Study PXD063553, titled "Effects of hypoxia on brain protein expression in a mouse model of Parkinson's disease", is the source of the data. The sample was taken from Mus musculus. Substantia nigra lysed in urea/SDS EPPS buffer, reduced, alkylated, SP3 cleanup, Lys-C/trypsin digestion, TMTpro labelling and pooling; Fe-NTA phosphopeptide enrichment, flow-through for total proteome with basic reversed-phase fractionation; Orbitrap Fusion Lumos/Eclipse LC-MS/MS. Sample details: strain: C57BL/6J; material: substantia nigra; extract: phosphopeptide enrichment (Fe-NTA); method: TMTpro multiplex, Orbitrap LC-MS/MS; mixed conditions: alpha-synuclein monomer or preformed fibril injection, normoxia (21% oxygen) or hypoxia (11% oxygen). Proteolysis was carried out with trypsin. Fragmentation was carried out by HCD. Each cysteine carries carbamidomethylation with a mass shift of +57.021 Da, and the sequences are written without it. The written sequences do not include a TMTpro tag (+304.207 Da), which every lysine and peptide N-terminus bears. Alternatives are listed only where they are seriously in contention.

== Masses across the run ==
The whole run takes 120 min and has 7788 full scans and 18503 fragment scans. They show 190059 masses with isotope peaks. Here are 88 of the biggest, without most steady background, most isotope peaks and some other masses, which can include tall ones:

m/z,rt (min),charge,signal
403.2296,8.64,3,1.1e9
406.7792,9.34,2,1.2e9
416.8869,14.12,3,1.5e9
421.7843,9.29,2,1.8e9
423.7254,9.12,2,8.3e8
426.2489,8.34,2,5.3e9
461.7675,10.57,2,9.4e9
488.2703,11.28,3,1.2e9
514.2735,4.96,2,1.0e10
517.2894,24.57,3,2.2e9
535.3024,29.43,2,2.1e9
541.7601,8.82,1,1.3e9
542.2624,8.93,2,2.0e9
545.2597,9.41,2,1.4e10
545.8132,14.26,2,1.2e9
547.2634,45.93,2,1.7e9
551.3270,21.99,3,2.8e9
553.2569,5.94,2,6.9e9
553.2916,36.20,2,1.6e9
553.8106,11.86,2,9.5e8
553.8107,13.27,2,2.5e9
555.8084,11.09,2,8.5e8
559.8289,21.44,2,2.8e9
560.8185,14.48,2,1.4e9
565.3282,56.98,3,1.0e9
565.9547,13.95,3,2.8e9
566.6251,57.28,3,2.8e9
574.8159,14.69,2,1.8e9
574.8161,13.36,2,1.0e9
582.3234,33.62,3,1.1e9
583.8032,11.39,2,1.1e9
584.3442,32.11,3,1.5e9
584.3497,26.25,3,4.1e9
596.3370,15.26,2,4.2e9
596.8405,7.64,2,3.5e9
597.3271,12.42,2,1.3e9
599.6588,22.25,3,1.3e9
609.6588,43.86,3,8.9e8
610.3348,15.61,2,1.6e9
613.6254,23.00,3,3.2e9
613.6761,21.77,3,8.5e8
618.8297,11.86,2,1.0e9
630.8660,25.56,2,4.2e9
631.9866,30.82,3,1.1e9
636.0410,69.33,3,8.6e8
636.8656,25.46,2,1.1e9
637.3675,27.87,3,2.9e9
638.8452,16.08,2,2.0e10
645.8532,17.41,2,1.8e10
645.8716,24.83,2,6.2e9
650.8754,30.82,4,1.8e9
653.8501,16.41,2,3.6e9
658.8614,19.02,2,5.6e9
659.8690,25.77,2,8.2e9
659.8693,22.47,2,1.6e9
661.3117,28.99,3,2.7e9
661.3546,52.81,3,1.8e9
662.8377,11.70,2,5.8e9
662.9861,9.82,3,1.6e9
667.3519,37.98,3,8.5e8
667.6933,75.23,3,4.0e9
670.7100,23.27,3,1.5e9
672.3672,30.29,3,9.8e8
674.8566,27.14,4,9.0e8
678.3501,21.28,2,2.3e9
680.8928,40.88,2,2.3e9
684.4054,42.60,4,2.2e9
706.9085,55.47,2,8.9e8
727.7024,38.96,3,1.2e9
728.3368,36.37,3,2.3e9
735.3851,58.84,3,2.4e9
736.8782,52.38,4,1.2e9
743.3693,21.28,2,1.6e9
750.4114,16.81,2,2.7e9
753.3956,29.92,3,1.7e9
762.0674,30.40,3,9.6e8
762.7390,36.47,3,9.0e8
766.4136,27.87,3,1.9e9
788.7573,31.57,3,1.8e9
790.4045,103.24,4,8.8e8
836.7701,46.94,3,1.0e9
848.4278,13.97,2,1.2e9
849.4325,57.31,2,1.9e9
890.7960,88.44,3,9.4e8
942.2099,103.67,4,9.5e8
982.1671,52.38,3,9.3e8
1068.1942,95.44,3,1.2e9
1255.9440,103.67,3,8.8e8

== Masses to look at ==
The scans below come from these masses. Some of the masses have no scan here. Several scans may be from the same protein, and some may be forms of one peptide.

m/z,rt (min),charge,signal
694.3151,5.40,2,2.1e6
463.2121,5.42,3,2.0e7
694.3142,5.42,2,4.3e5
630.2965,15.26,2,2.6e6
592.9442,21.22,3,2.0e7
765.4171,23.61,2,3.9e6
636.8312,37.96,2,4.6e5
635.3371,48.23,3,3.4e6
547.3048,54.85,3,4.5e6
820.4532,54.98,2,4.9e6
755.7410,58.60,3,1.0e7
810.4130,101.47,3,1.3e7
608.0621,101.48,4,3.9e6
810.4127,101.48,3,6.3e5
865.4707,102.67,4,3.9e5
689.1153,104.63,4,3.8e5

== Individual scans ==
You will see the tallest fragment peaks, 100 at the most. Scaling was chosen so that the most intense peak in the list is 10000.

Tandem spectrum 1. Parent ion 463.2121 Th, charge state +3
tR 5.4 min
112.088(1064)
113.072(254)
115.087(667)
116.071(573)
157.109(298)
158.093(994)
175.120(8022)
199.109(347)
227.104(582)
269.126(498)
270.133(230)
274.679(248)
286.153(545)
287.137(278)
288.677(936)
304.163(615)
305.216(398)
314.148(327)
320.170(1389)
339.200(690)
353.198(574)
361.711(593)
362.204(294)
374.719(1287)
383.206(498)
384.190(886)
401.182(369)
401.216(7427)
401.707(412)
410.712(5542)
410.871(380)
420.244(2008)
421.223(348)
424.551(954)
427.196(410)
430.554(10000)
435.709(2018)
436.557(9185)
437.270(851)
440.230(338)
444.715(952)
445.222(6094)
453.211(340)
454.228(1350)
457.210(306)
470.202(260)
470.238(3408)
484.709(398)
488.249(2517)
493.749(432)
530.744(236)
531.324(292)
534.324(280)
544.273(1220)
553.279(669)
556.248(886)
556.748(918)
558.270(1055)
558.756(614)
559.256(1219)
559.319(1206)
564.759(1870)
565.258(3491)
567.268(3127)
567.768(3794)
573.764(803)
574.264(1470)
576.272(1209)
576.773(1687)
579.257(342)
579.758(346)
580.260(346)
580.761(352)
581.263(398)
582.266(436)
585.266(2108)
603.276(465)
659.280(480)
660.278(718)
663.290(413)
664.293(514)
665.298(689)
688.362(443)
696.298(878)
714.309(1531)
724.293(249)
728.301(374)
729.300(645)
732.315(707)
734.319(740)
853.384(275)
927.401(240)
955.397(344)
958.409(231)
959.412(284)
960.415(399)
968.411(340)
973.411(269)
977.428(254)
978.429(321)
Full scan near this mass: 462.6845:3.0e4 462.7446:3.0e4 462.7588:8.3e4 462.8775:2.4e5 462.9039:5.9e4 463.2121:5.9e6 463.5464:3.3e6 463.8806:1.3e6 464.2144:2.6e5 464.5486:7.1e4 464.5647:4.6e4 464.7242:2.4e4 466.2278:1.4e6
Assigned peaks: 175.12 -> y1 | 304.16 -> y2 | 401.22 -> y3 | 420.24 -> b1 | 288.68 -> b2++ | 353.20 -> b3++ | 410.71 -> b4++ | 157.11 -> y1-H2O | 158.09 -> y1-NH3 | 286.15 -> y2-H2O | 287.14 -> y2-NH3 | 383.21 -> y3-H2O | 384.19 -> y3-NH3 | 470.24 -> y4-H3PO4 | 585.27 -> y5-H3PO4 | 714.31 -> y6-H3PO4 | 435.71 -> y7-H3PO4++ | 559.32 -> b2-NH3 | 688.36 -> b3-NH3 | 401.71 -> b4-H2O++ | 445.22 -> b5-H3PO4++ | 493.75 -> b6-H3PO4++ | 558.27 -> b7-H3PO4++ | 430.55 -> parent-H3PO4+++ | 457.21 -> parent-H2O+++ | 199.11 -> int. PE-CO | 227.10 -> int. PE | 401.18 -> int. RED | 112.09 -> imm. R-NH3 | 305.22 -> tag ion
Putative peptide: DREDS[+79.9663]PER (99%)
Source protein: Clathrin interactor 1 (Clint1, Q99KN9)

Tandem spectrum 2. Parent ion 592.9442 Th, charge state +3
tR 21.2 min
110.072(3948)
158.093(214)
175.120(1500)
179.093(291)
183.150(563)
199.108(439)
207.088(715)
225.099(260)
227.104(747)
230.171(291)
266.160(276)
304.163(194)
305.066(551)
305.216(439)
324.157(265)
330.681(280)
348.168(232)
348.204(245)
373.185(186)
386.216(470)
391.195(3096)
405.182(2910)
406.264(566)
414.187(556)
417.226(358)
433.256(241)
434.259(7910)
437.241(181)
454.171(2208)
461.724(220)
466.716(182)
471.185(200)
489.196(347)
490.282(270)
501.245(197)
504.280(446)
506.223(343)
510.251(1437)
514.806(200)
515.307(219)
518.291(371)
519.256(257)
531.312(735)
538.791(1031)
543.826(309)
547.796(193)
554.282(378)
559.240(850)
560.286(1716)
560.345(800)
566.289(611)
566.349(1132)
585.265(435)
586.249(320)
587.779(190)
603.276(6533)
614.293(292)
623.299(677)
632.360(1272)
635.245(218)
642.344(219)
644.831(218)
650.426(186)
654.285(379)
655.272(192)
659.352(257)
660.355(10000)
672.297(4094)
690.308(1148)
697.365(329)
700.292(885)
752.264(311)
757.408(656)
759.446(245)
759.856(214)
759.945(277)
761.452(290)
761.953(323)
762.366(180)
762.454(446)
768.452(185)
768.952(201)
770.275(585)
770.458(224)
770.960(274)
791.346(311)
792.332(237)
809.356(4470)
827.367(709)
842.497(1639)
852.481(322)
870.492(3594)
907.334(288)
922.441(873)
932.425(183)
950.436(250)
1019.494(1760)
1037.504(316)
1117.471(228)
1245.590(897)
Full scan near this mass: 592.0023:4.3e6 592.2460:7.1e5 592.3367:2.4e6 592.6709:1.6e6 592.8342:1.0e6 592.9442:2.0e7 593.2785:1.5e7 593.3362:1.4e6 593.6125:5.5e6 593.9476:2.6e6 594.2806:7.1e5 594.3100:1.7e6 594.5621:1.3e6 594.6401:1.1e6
Assigned peaks: 175.12 -> y1 | 304.16 -> y2 | 391.20 -> y3 | 506.22 -> y4 | 603.28 -> y5 | 770.28 -> y6 | 907.33 -> y7 | 454.17 -> y7++ | 1117.47 -> y9 | 559.24 -> y9++ | 434.26 -> b1 | 531.31 -> b2 | 660.36 -> b3 | 757.41 -> b4 | 870.49 -> b5 | 504.28 -> b6++ | 587.78 -> b7++ | 158.09 -> y1-NH3 | 373.19 -> y3-H2O | 489.20 -> y4-NH3 | 585.27 -> y5-H2O | 586.25 -> y5-NH3 | 752.26 -> y6-H2O | 809.36 -> y7-H3PO4 | 405.18 -> y7-H3PO4++ | 922.44 -> y8-H3PO4 | 461.72 -> y8-H3PO4++ | 1019.49 -> y9-H3PO4 | 510.25 -> y9-H3PO4++ | 1245.59 -> y11-H3PO4 | 623.30 -> y11-H3PO4++ | 642.34 -> b3-H2O | 852.48 -> b5-H2O | 538.79 -> b7-H3PO4++ | 644.83 -> b9-H3PO4++ | 406.26 -> a1 | 632.36 -> a3 | 842.50 -> a5 | 560.29 -> parent-H3PO4+++ | 199.11 -> int. PE-CO | 227.10 -> int. PE | 305.07 -> int. HS[+79.9663] | 324.16 -> int. PEP | 348.20 -> int. PLH | 437.24 -> int. PEPL | 110.07 -> imm. H | 305.22 -> tag ion
Putative peptide: EPEPLHS[+79.9663]PDSER (99%)
Source protein: Ral GTPase-activating protein subunit alpha-1 (Ralgapa1, Q6GYP7)

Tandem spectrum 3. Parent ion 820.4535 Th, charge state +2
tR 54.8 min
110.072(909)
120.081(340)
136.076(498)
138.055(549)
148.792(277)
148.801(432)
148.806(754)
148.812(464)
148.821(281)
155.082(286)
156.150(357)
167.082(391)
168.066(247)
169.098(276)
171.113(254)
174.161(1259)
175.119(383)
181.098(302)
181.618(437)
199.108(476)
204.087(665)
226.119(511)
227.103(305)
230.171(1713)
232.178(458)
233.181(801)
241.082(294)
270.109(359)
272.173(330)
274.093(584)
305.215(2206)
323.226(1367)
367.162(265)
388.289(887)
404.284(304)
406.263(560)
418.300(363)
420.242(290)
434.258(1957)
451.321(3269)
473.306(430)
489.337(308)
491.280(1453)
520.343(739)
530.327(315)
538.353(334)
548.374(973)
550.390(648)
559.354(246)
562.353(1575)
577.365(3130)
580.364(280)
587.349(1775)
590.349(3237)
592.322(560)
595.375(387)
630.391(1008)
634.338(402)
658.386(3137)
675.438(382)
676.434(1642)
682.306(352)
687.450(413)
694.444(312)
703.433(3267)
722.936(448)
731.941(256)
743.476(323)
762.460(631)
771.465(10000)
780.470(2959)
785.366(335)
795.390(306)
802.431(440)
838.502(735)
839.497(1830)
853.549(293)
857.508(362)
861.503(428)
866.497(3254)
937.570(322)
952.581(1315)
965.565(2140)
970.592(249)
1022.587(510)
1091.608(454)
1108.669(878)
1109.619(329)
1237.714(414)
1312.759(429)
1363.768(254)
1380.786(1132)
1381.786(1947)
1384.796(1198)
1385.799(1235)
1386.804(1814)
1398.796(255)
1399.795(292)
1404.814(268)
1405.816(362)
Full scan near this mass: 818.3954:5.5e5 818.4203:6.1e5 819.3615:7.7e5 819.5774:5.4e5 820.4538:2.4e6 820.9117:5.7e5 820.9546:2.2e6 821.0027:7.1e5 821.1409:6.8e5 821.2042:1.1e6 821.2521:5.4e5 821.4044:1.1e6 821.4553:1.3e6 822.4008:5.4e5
Assigned peaks: 451.32 -> y1 | 434.26 -> b1 | 491.28 -> b2 | 590.35 -> b3 | 703.43 -> b4 | 866.50 -> b5 | 965.57 -> b6 | 1022.59 -> b7 | 520.34 -> y2-H3PO4 | 577.37 -> y3-H3PO4 | 676.43 -> y4-H3PO4 | 839.50 -> y5-H3PO4 | 952.58 -> y6-H3PO4 | 1108.67 -> y8-H3PO4 | 1091.61 -> b8-H3PO4 | 406.26 -> a1 | 562.35 -> a3 | 675.44 -> a4 | 838.50 -> a5 | 937.57 -> a6 | 771.47 -> parent-H3PO4++ | 136.08 -> imm. Y | 305.22 -> tag ion
Putative peptide: EGVLYVGS[+79.9663]K (99%)
Source protein: Alpha-synuclein (Snca, O55042) (or a close relative)

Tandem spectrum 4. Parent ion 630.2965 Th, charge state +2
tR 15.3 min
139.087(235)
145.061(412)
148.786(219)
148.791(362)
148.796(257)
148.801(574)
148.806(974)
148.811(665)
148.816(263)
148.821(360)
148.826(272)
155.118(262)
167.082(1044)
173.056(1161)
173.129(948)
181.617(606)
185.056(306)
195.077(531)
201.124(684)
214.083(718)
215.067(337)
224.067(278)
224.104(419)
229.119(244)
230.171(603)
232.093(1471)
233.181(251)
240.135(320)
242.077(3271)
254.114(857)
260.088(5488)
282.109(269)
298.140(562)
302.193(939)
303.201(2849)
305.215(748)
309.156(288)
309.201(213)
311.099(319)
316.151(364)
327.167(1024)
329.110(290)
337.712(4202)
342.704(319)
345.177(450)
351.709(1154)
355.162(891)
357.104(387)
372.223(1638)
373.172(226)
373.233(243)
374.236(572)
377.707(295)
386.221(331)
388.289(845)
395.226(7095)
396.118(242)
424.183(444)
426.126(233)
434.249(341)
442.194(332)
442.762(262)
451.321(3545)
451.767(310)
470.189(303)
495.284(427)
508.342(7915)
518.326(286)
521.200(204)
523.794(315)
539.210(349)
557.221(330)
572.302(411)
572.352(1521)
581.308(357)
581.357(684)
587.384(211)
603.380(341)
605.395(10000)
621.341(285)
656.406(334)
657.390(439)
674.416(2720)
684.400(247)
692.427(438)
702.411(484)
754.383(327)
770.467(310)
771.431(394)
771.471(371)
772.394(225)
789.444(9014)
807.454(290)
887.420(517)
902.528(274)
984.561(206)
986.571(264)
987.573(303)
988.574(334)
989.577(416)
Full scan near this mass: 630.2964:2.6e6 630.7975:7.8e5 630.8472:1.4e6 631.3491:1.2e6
Assigned peaks: no assignments
Putative peptide: no confident match

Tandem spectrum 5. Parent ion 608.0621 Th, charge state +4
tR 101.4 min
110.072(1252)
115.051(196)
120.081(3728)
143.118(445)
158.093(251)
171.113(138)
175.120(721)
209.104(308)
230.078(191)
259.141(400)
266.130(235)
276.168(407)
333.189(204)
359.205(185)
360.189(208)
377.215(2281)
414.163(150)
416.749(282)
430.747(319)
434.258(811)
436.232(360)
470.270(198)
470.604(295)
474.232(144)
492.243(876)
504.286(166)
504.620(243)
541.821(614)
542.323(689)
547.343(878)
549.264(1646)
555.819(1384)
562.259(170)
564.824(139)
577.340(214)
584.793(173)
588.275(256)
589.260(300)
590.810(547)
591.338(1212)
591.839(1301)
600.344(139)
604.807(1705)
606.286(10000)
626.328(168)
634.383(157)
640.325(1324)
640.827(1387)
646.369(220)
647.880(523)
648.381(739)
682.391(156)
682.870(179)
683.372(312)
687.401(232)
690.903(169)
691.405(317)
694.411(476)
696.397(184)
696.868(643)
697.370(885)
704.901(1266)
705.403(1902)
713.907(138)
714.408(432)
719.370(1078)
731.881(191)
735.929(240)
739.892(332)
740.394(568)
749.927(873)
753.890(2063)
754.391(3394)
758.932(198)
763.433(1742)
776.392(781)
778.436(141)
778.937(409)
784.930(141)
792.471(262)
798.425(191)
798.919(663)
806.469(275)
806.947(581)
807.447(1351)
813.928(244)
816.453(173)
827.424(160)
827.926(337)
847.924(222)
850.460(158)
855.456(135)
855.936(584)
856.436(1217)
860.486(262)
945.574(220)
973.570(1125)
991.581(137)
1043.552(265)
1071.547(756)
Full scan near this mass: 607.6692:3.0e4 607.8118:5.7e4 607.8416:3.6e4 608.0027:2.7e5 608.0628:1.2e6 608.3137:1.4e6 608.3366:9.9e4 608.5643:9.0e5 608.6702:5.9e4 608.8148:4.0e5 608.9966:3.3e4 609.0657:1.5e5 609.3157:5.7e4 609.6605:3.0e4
Assigned peaks: 175.12 -> y1 | 276.17 -> y2 | 377.22 -> y3 | 492.24 -> y4 | 549.26 -> y5 | 606.29 -> y6 | 719.37 -> y7 | 360.19 -> y7++ | 776.39 -> y8 | 434.26 -> b1 | 547.34 -> b2 | 694.41 -> b3 | 1071.55 -> b6 | 604.81 -> b7++ | 640.33 -> b8++ | 696.87 -> b9++ | 753.89 -> b10++ | 827.42 -> b11++ | 855.94 -> b12++ | 158.09 -> y1-NH3 | 259.14 -> y2-NH3 | 359.21 -> y3-H2O | 474.23 -> y4-H2O | 266.13 -> y5-H2O++ | 588.28 -> y6-H2O | 589.26 -> y6-NH3 | 763.43 -> b4-H3PO4 | 860.49 -> b5-H3PO4 | 973.57 -> b6-H3PO4 | 555.82 -> b7-H3PO4++ | 591.34 -> b8-H3PO4++ | 647.88 -> b9-H3PO4++ | 704.90 -> b10-H3PO4++ | 778.44 -> b11-H3PO4++ | 806.95 -> b12-H3PO4++ | 1043.55 -> a6 | 115.05 -> int. GG | 143.12 -> int. GI-CO | 171.11 -> int. GI | 209.10 -> int. HA | 230.08 -> int. GGD | 436.23 -> int. HALN | 646.37 -> int. PLHALN | 110.07 -> imm. H | 120.08 -> imm. F | 591.84 -> b8-H3PO4++ isotope | 640.83 -> b8++ isotope | 648.38 -> b9-H3PO4++ isotope | 697.37 -> b9++ isotope | 705.40 -> b10-H3PO4++ isotope | 754.39 -> b10++ isotope
Putative peptide: ELFS[+79.9663]PLHALNFGIGGDTTR (99%)
Source protein: Platelet-activating factor acetylhydrolase IB subunit alpha2 (Pafah1b2, Q61206)

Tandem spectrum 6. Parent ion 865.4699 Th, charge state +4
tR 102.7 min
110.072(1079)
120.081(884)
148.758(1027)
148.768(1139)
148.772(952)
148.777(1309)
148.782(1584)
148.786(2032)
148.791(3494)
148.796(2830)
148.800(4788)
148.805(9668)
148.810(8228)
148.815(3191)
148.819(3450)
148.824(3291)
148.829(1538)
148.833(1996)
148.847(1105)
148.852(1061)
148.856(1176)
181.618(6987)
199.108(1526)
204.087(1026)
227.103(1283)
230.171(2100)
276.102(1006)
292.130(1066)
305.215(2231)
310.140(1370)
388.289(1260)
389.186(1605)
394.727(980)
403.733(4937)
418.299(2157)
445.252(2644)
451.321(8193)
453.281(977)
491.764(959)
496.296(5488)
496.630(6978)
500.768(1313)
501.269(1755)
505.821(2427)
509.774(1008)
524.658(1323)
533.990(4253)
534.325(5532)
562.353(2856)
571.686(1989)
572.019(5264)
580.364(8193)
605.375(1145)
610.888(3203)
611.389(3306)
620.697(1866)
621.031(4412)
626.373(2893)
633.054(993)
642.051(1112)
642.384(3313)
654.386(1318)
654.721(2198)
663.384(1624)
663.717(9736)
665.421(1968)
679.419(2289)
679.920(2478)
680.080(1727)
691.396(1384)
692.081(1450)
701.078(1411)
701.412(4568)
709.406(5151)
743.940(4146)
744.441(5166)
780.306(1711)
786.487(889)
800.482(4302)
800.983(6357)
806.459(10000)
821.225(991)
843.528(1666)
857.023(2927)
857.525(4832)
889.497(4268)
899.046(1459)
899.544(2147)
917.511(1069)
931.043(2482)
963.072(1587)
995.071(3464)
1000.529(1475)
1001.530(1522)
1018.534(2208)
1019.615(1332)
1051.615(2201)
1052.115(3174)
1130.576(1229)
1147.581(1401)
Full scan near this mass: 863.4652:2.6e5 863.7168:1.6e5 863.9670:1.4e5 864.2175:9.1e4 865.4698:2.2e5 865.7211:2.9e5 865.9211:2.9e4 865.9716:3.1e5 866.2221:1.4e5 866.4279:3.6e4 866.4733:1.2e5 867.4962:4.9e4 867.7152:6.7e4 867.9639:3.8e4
Assigned peaks: 451.32 -> y1 | 580.36 -> y2 | 709.41 -> y3 | 806.46 -> y4 | 403.73 -> y4++ | 418.30 -> b1 | 505.82 -> b3++ | 610.89 -> b5++ | 679.42 -> b6++ | 453.28 -> b6+++ | 743.94 -> b7++ | 496.30 -> b7+++ | 800.48 -> b8++ | 533.99 -> b8+++ | 857.02 -> b9++ | 571.69 -> b9+++ | 620.70 -> b10+++ | 663.38 -> b11+++ | 701.08 -> b12+++ | 562.35 -> y2-H2O | 691.40 -> y3-H2O | 394.73 -> y4-H2O++ | 889.50 -> y5-H3PO4 | 445.25 -> y5-H3PO4++ | 1018.53 -> y6-H3PO4 | 509.77 -> y6-H3PO4++ | 1147.58 -> y7-H3PO4 | 389.19 -> int. IM[+15.9949]Q | 110.07 -> imm. H | 305.22 -> tag ion | 496.63 -> b7+++ isotope | 534.33 -> b8+++ isotope | 611.39 -> b5++ isotope | 679.92 -> b6++ isotope | 744.44 -> b7++ isotope | 800.98 -> b8++ isotope | 857.53 -> b9++ isotope
Putative peptide: ICKPLHELIM[+15.9949]QLLEET[+79.9663]PEEK (99%)
Source protein: Platelet-activating factor acetylhydrolase IB subunit alpha2 (Pafah1b2, Q61206)

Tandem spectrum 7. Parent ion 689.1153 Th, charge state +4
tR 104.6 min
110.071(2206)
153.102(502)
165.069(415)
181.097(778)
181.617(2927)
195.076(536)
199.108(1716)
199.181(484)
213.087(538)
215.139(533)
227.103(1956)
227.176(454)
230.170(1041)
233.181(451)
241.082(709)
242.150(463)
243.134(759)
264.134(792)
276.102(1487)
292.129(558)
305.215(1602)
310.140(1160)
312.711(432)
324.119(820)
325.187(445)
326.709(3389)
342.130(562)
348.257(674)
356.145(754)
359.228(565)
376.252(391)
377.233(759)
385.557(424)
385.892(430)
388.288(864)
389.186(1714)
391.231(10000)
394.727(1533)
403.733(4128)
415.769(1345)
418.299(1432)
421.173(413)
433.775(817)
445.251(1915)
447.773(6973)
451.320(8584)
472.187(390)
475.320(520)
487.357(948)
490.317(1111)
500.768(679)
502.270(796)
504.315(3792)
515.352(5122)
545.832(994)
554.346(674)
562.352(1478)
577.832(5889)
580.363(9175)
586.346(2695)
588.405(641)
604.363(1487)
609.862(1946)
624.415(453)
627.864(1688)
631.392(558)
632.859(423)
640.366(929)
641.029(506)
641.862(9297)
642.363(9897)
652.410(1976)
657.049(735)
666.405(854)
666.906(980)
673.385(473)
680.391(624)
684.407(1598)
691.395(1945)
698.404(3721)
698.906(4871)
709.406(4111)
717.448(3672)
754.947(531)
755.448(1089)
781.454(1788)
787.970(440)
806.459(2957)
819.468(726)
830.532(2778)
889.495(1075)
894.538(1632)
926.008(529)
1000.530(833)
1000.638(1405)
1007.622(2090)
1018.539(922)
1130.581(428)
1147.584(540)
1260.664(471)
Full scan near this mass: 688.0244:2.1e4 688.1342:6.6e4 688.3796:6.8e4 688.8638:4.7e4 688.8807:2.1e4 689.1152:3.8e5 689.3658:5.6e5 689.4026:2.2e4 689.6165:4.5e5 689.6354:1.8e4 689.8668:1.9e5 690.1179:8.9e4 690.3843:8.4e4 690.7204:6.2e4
Relative to scan 6, this peptide measures about 705.42 Da lighter. Shared peaks include that scan's y1, y2, y3, y4 and y4++. Moved by the same mass, divided by the ion's charge: scan 6's b6++ to 326.71 (b3++ here), b7++ to 391.23 (b4++ here), b8++ to 447.77 (b5++ here), b9++ to 504.32 (b6++ here).
Assigned peaks: 451.32 -> y1 | 580.36 -> y2 | 709.41 -> y3 | 806.46 -> y4 | 403.73 -> y4++ | 515.35 -> b2 | 652.41 -> b3 | 326.71 -> b3++ | 781.45 -> b4 | 391.23 -> b4++ | 894.54 -> b5 | 447.77 -> b5++ | 1007.62 -> b6 | 504.32 -> b6++ | 577.83 -> b7++ | 641.86 -> b8++ | 698.40 -> b9++ | 754.95 -> b10++ | 819.47 -> b11++ | 562.35 -> y2-H2O | 691.40 -> y3-H2O | 394.73 -> y4-H2O++ | 889.50 -> y5-H3PO4 | 445.25 -> y5-H3PO4++ | 1018.54 -> y6-H3PO4 | 1147.58 -> y7-H3PO4 | 1260.66 -> y8-H3PO4 | 632.86 -> b8-H2O++ | 487.36 -> a2 | 624.42 -> a3 | 199.11 -> int. PE-CO | 199.18 -> int. LI-CO | 215.14 -> int. EL-CO | 227.10 -> int. PE | 227.18 -> int. LI | 242.15 -> int. QL | 243.13 -> int. EL | 276.10 -> int. M[+15.9949]Q | 356.15 -> int. PEE | 389.19 -> int. IM[+15.9949]Q | 502.27 -> int. LIM[+15.9949]Q | 110.07 -> imm. H | 305.22 -> tag ion | 642.36 -> b8++ isotope | 698.91 -> b9++ isotope
Putative peptide: PLHELIM[+15.9949]QLLEET[+79.9663]PEEK (99%)
Source protein: Platelet-activating factor acetylhydrolase IB subunit alpha2 (Pafah1b2, Q61206)

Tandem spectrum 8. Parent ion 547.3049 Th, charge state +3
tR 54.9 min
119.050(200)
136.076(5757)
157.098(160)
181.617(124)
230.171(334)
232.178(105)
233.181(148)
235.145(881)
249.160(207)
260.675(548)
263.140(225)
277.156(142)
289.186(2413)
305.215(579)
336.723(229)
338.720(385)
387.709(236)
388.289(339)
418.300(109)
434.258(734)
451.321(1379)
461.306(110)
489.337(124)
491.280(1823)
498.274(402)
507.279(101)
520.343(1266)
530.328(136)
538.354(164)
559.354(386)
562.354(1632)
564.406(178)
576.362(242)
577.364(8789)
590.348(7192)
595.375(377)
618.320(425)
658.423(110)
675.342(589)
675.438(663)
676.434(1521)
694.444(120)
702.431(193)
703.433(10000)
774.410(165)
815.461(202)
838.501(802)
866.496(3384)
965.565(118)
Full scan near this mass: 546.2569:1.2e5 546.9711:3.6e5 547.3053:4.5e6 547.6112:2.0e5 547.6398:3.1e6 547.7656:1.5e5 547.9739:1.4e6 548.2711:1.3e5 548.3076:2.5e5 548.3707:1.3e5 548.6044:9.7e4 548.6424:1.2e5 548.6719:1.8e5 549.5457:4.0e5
Same neutral mass as scan 3, at another charge and at about the same time. The peaks in common include scan 3's b1, b2, b3, b4, b5, b6 and y1.
Assigned peaks: 451.32 -> y1 | 618.32 -> y2 | 675.34 -> y3 | 774.41 -> y4 | 387.71 -> y4++ | 434.26 -> b1 | 491.28 -> b2 | 590.35 -> b3 | 703.43 -> b4 | 866.50 -> b5 | 965.57 -> b6 | 520.34 -> y2-H3PO4 | 260.68 -> y2-H3PO4++ | 577.36 -> y3-H3PO4 | 289.19 -> y3-H3PO4++ | 676.43 -> y4-H3PO4 | 338.72 -> y4-H3PO4++ | 562.35 -> a3 | 675.44 -> a4 | 838.50 -> a5 | 157.10 -> int. GV | 235.15 -> int. YV-CO | 249.16 -> int. LY-CO | 263.14 -> int. YV | 277.16 -> int. LY | 136.08 -> imm. Y | 305.22 -> tag ion
Putative peptide: EGVLYVGS[+79.9663]K (99%)
Source protein: Alpha-synuclein (Snca, O55042) (or a close relative)

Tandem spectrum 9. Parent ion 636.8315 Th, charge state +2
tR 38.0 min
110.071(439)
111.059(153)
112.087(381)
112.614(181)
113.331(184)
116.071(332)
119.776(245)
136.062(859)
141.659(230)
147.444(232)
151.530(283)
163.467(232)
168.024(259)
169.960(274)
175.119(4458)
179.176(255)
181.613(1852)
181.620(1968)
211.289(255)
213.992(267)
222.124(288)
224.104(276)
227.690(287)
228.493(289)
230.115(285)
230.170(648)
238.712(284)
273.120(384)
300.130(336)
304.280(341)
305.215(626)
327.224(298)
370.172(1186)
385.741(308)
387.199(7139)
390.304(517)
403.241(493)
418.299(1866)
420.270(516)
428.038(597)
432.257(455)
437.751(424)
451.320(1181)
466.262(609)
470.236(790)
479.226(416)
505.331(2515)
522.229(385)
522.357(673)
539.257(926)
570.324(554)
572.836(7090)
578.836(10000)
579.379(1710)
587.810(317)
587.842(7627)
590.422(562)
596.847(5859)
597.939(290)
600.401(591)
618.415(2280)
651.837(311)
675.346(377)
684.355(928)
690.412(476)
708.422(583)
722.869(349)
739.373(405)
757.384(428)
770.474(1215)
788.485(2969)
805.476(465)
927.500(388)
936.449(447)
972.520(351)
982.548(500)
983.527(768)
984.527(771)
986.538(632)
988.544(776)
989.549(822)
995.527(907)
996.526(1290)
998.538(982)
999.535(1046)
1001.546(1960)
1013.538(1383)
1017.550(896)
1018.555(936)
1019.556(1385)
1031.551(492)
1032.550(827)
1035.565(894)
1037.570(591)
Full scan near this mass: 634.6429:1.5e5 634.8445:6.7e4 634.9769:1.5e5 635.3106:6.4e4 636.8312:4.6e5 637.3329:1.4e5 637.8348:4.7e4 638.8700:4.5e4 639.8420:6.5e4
Assigned peaks: 175.12 -> y1 | 387.20 -> y3 | 418.30 -> b1 | 505.33 -> b2 | 618.42 -> b3 | 273.12 -> y2-NH3 | 370.17 -> y3-NH3 | 470.24 -> y4-H3PO4 | 757.38 -> y7-H3PO4 | 600.40 -> b3-H2O | 788.49 -> b5-H3PO4 | 390.30 -> a1 | 590.42 -> a3 | 587.84 -> parent-H3PO4++ | 112.09 -> imm. R-NH3 | 305.22 -> tag ion
Putative peptide: LSIST[+79.9663]PDR (95%)
Source protein: DIS3-like exonuclease 2 (Dis3l2, Q8CI75)

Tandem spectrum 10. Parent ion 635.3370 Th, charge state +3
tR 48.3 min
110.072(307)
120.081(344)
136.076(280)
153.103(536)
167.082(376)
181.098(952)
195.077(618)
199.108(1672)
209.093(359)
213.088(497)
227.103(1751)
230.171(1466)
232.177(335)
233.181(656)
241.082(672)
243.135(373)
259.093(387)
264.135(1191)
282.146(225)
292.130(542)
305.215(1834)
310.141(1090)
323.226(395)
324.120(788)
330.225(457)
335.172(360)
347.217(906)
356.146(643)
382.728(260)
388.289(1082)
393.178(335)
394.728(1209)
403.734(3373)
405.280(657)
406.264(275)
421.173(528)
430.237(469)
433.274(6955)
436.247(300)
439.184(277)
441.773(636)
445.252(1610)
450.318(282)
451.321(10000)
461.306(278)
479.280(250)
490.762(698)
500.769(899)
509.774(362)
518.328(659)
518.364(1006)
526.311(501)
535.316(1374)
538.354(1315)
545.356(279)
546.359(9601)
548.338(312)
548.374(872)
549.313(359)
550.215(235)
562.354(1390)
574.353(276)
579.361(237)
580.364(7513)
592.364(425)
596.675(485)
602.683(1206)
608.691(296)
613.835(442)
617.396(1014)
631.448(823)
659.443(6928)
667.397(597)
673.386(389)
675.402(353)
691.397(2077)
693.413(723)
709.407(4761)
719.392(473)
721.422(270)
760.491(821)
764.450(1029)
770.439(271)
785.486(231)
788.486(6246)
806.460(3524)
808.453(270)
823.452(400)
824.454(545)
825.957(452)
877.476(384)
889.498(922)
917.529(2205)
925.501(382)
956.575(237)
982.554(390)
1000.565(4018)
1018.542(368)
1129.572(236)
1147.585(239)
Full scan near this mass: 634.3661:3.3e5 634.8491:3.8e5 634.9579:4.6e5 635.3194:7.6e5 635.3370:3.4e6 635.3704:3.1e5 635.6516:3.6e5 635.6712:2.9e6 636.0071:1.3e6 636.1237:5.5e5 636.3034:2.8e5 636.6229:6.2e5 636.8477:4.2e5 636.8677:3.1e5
Against scan 7, the neutral mass is about 849.44 Da lighter. The peaks in common include scan 7's y1, y2, y3, y4 and y4++.
Assigned peaks: 451.32 -> y1 | 580.36 -> y2 | 709.41 -> y3 | 806.46 -> y4 | 403.73 -> y4++ | 433.27 -> b1 | 546.36 -> b2 | 659.44 -> b3 | 788.49 -> b4 | 917.53 -> b5 | 562.35 -> y2-H2O | 691.40 -> y3-H2O | 394.73 -> y4-H2O++ | 889.50 -> y5-H3PO4 | 445.25 -> y5-H3PO4++ | 1018.54 -> y6-H3PO4 | 509.77 -> y6-H3PO4++ | 1147.59 -> y7-H3PO4 | 1000.57 -> b6-H3PO4 | 405.28 -> a1 | 518.36 -> a2 | 631.45 -> a3 | 760.49 -> a4 | 602.68 -> parent-H3PO4+++ | 199.11 -> int. PE-CO | 209.09 -> int. PE-H2O | 227.10 -> int. PE | 241.08 -> int. EE-H2O | 243.14 -> int. LE | 259.09 -> int. EE | 356.15 -> int. PEE | 305.22 -> tag ion
Putative peptide: QLLEET[+79.9663]PEEK (99%)
Source protein: Platelet-activating factor acetylhydrolase IB subunit alpha2 (Pafah1b2, Q61206)

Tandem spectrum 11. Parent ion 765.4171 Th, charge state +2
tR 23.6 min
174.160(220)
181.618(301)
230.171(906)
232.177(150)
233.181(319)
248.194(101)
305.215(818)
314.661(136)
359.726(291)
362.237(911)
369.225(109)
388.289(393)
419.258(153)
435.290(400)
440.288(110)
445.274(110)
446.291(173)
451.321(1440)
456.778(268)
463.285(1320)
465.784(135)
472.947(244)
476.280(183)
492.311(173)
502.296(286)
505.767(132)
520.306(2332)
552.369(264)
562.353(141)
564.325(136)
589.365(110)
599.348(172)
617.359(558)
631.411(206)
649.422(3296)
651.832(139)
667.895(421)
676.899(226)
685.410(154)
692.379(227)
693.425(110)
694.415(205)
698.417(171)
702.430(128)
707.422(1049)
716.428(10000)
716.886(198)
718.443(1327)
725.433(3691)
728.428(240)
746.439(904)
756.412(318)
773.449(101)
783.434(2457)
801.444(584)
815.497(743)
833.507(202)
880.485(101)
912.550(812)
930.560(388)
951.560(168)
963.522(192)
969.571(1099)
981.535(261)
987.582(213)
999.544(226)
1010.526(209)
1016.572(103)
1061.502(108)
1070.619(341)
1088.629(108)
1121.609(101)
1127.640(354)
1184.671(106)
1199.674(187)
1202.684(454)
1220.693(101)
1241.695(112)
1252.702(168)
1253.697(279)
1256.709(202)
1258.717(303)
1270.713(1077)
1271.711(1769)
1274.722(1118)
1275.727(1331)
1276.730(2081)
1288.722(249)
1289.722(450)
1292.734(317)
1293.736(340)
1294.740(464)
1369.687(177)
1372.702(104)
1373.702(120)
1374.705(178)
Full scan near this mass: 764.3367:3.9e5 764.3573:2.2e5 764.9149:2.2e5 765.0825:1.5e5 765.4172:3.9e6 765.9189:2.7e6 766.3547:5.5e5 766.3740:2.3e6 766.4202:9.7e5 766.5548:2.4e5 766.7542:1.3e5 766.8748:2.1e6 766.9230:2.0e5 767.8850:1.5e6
Assigned peaks: 451.32 -> y1 | 552.37 -> y2 | 649.42 -> y3 | 1010.53 -> y6 | 505.77 -> y6++ | 362.24 -> b1 | 463.29 -> b2 | 520.31 -> b3 | 617.36 -> b4 | 631.41 -> y3-H2O | 718.44 -> y4-H3PO4 | 359.73 -> y4-H3PO4++ | 815.50 -> y5-H3PO4 | 912.55 -> y6-H3PO4 | 456.78 -> y6-H3PO4++ | 969.57 -> y7-H3PO4 | 1070.62 -> y8-H3PO4 | 445.27 -> b2-H2O | 502.30 -> b3-H2O | 599.35 -> b4-H2O | 783.43 -> b6-H3PO4 | 880.49 -> b7-H3PO4 | 981.54 -> b8-H3PO4 | 1061.50 -> b8-H2O | 435.29 -> a2 | 492.31 -> a3 | 589.37 -> a4 | 716.43 -> parent-H3PO4++ | 756.41 -> parent-H2O++ | 305.22 -> tag ion
Putative peptide: GTGPPS[+79.9663]PTK (99%)
Source protein: Tubulinyl-Tyr carboxypeptidase 1 (Vash1, Q8C1W1)

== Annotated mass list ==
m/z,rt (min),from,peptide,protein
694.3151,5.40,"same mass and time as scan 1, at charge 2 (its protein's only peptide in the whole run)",DREDS[+79.9663]PER,Clint1 (rests on one peptide)
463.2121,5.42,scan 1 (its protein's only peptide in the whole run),DREDS[+79.9663]PER,Clint1 (rests on one peptide)
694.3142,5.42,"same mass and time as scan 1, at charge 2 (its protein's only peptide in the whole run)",DREDS[+79.9663]PER,Clint1 (rests on one peptide)
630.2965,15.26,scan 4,not assigned,-
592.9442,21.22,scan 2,EPEPLHS[+79.9663]PDSER,Ralgapa1
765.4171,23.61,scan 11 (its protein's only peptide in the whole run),GTGPPS[+79.9663]PTK,Vash1 (rests on one peptide)
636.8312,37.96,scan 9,LSIST[+79.9663]PDR,Dis3l2
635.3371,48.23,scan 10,QLLEET[+79.9663]PEEK,Pafah1b2
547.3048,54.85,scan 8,EGVLYVGS[+79.9663]K,Snca (or a close relative)
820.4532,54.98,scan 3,EGVLYVGS[+79.9663]K,Snca (or a close relative)
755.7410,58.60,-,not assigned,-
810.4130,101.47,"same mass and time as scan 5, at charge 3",ELFS[+79.9663]PLHALNFGIGGDTTR,Pafah1b2
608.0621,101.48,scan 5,ELFS[+79.9663]PLHALNFGIGGDTTR,Pafah1b2
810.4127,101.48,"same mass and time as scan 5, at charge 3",ELFS[+79.9663]PLHALNFGIGGDTTR,Pafah1b2
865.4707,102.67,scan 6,ICKPLHELIM[+15.9949]QLLEET[+79.9663]PEEK,Pafah1b2
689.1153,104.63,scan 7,PLHELIM[+15.9949]QLLEET[+79.9663]PEEK,Pafah1b2

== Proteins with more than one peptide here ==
- Scans 5, 6, 7 and 10: 4 peptides of Platelet-activating factor acetylhydrolase IB subunit alpha2 (Pafah1b2, Q61206). These scans cover residues 61-79 and 205-224 of its 229 residues.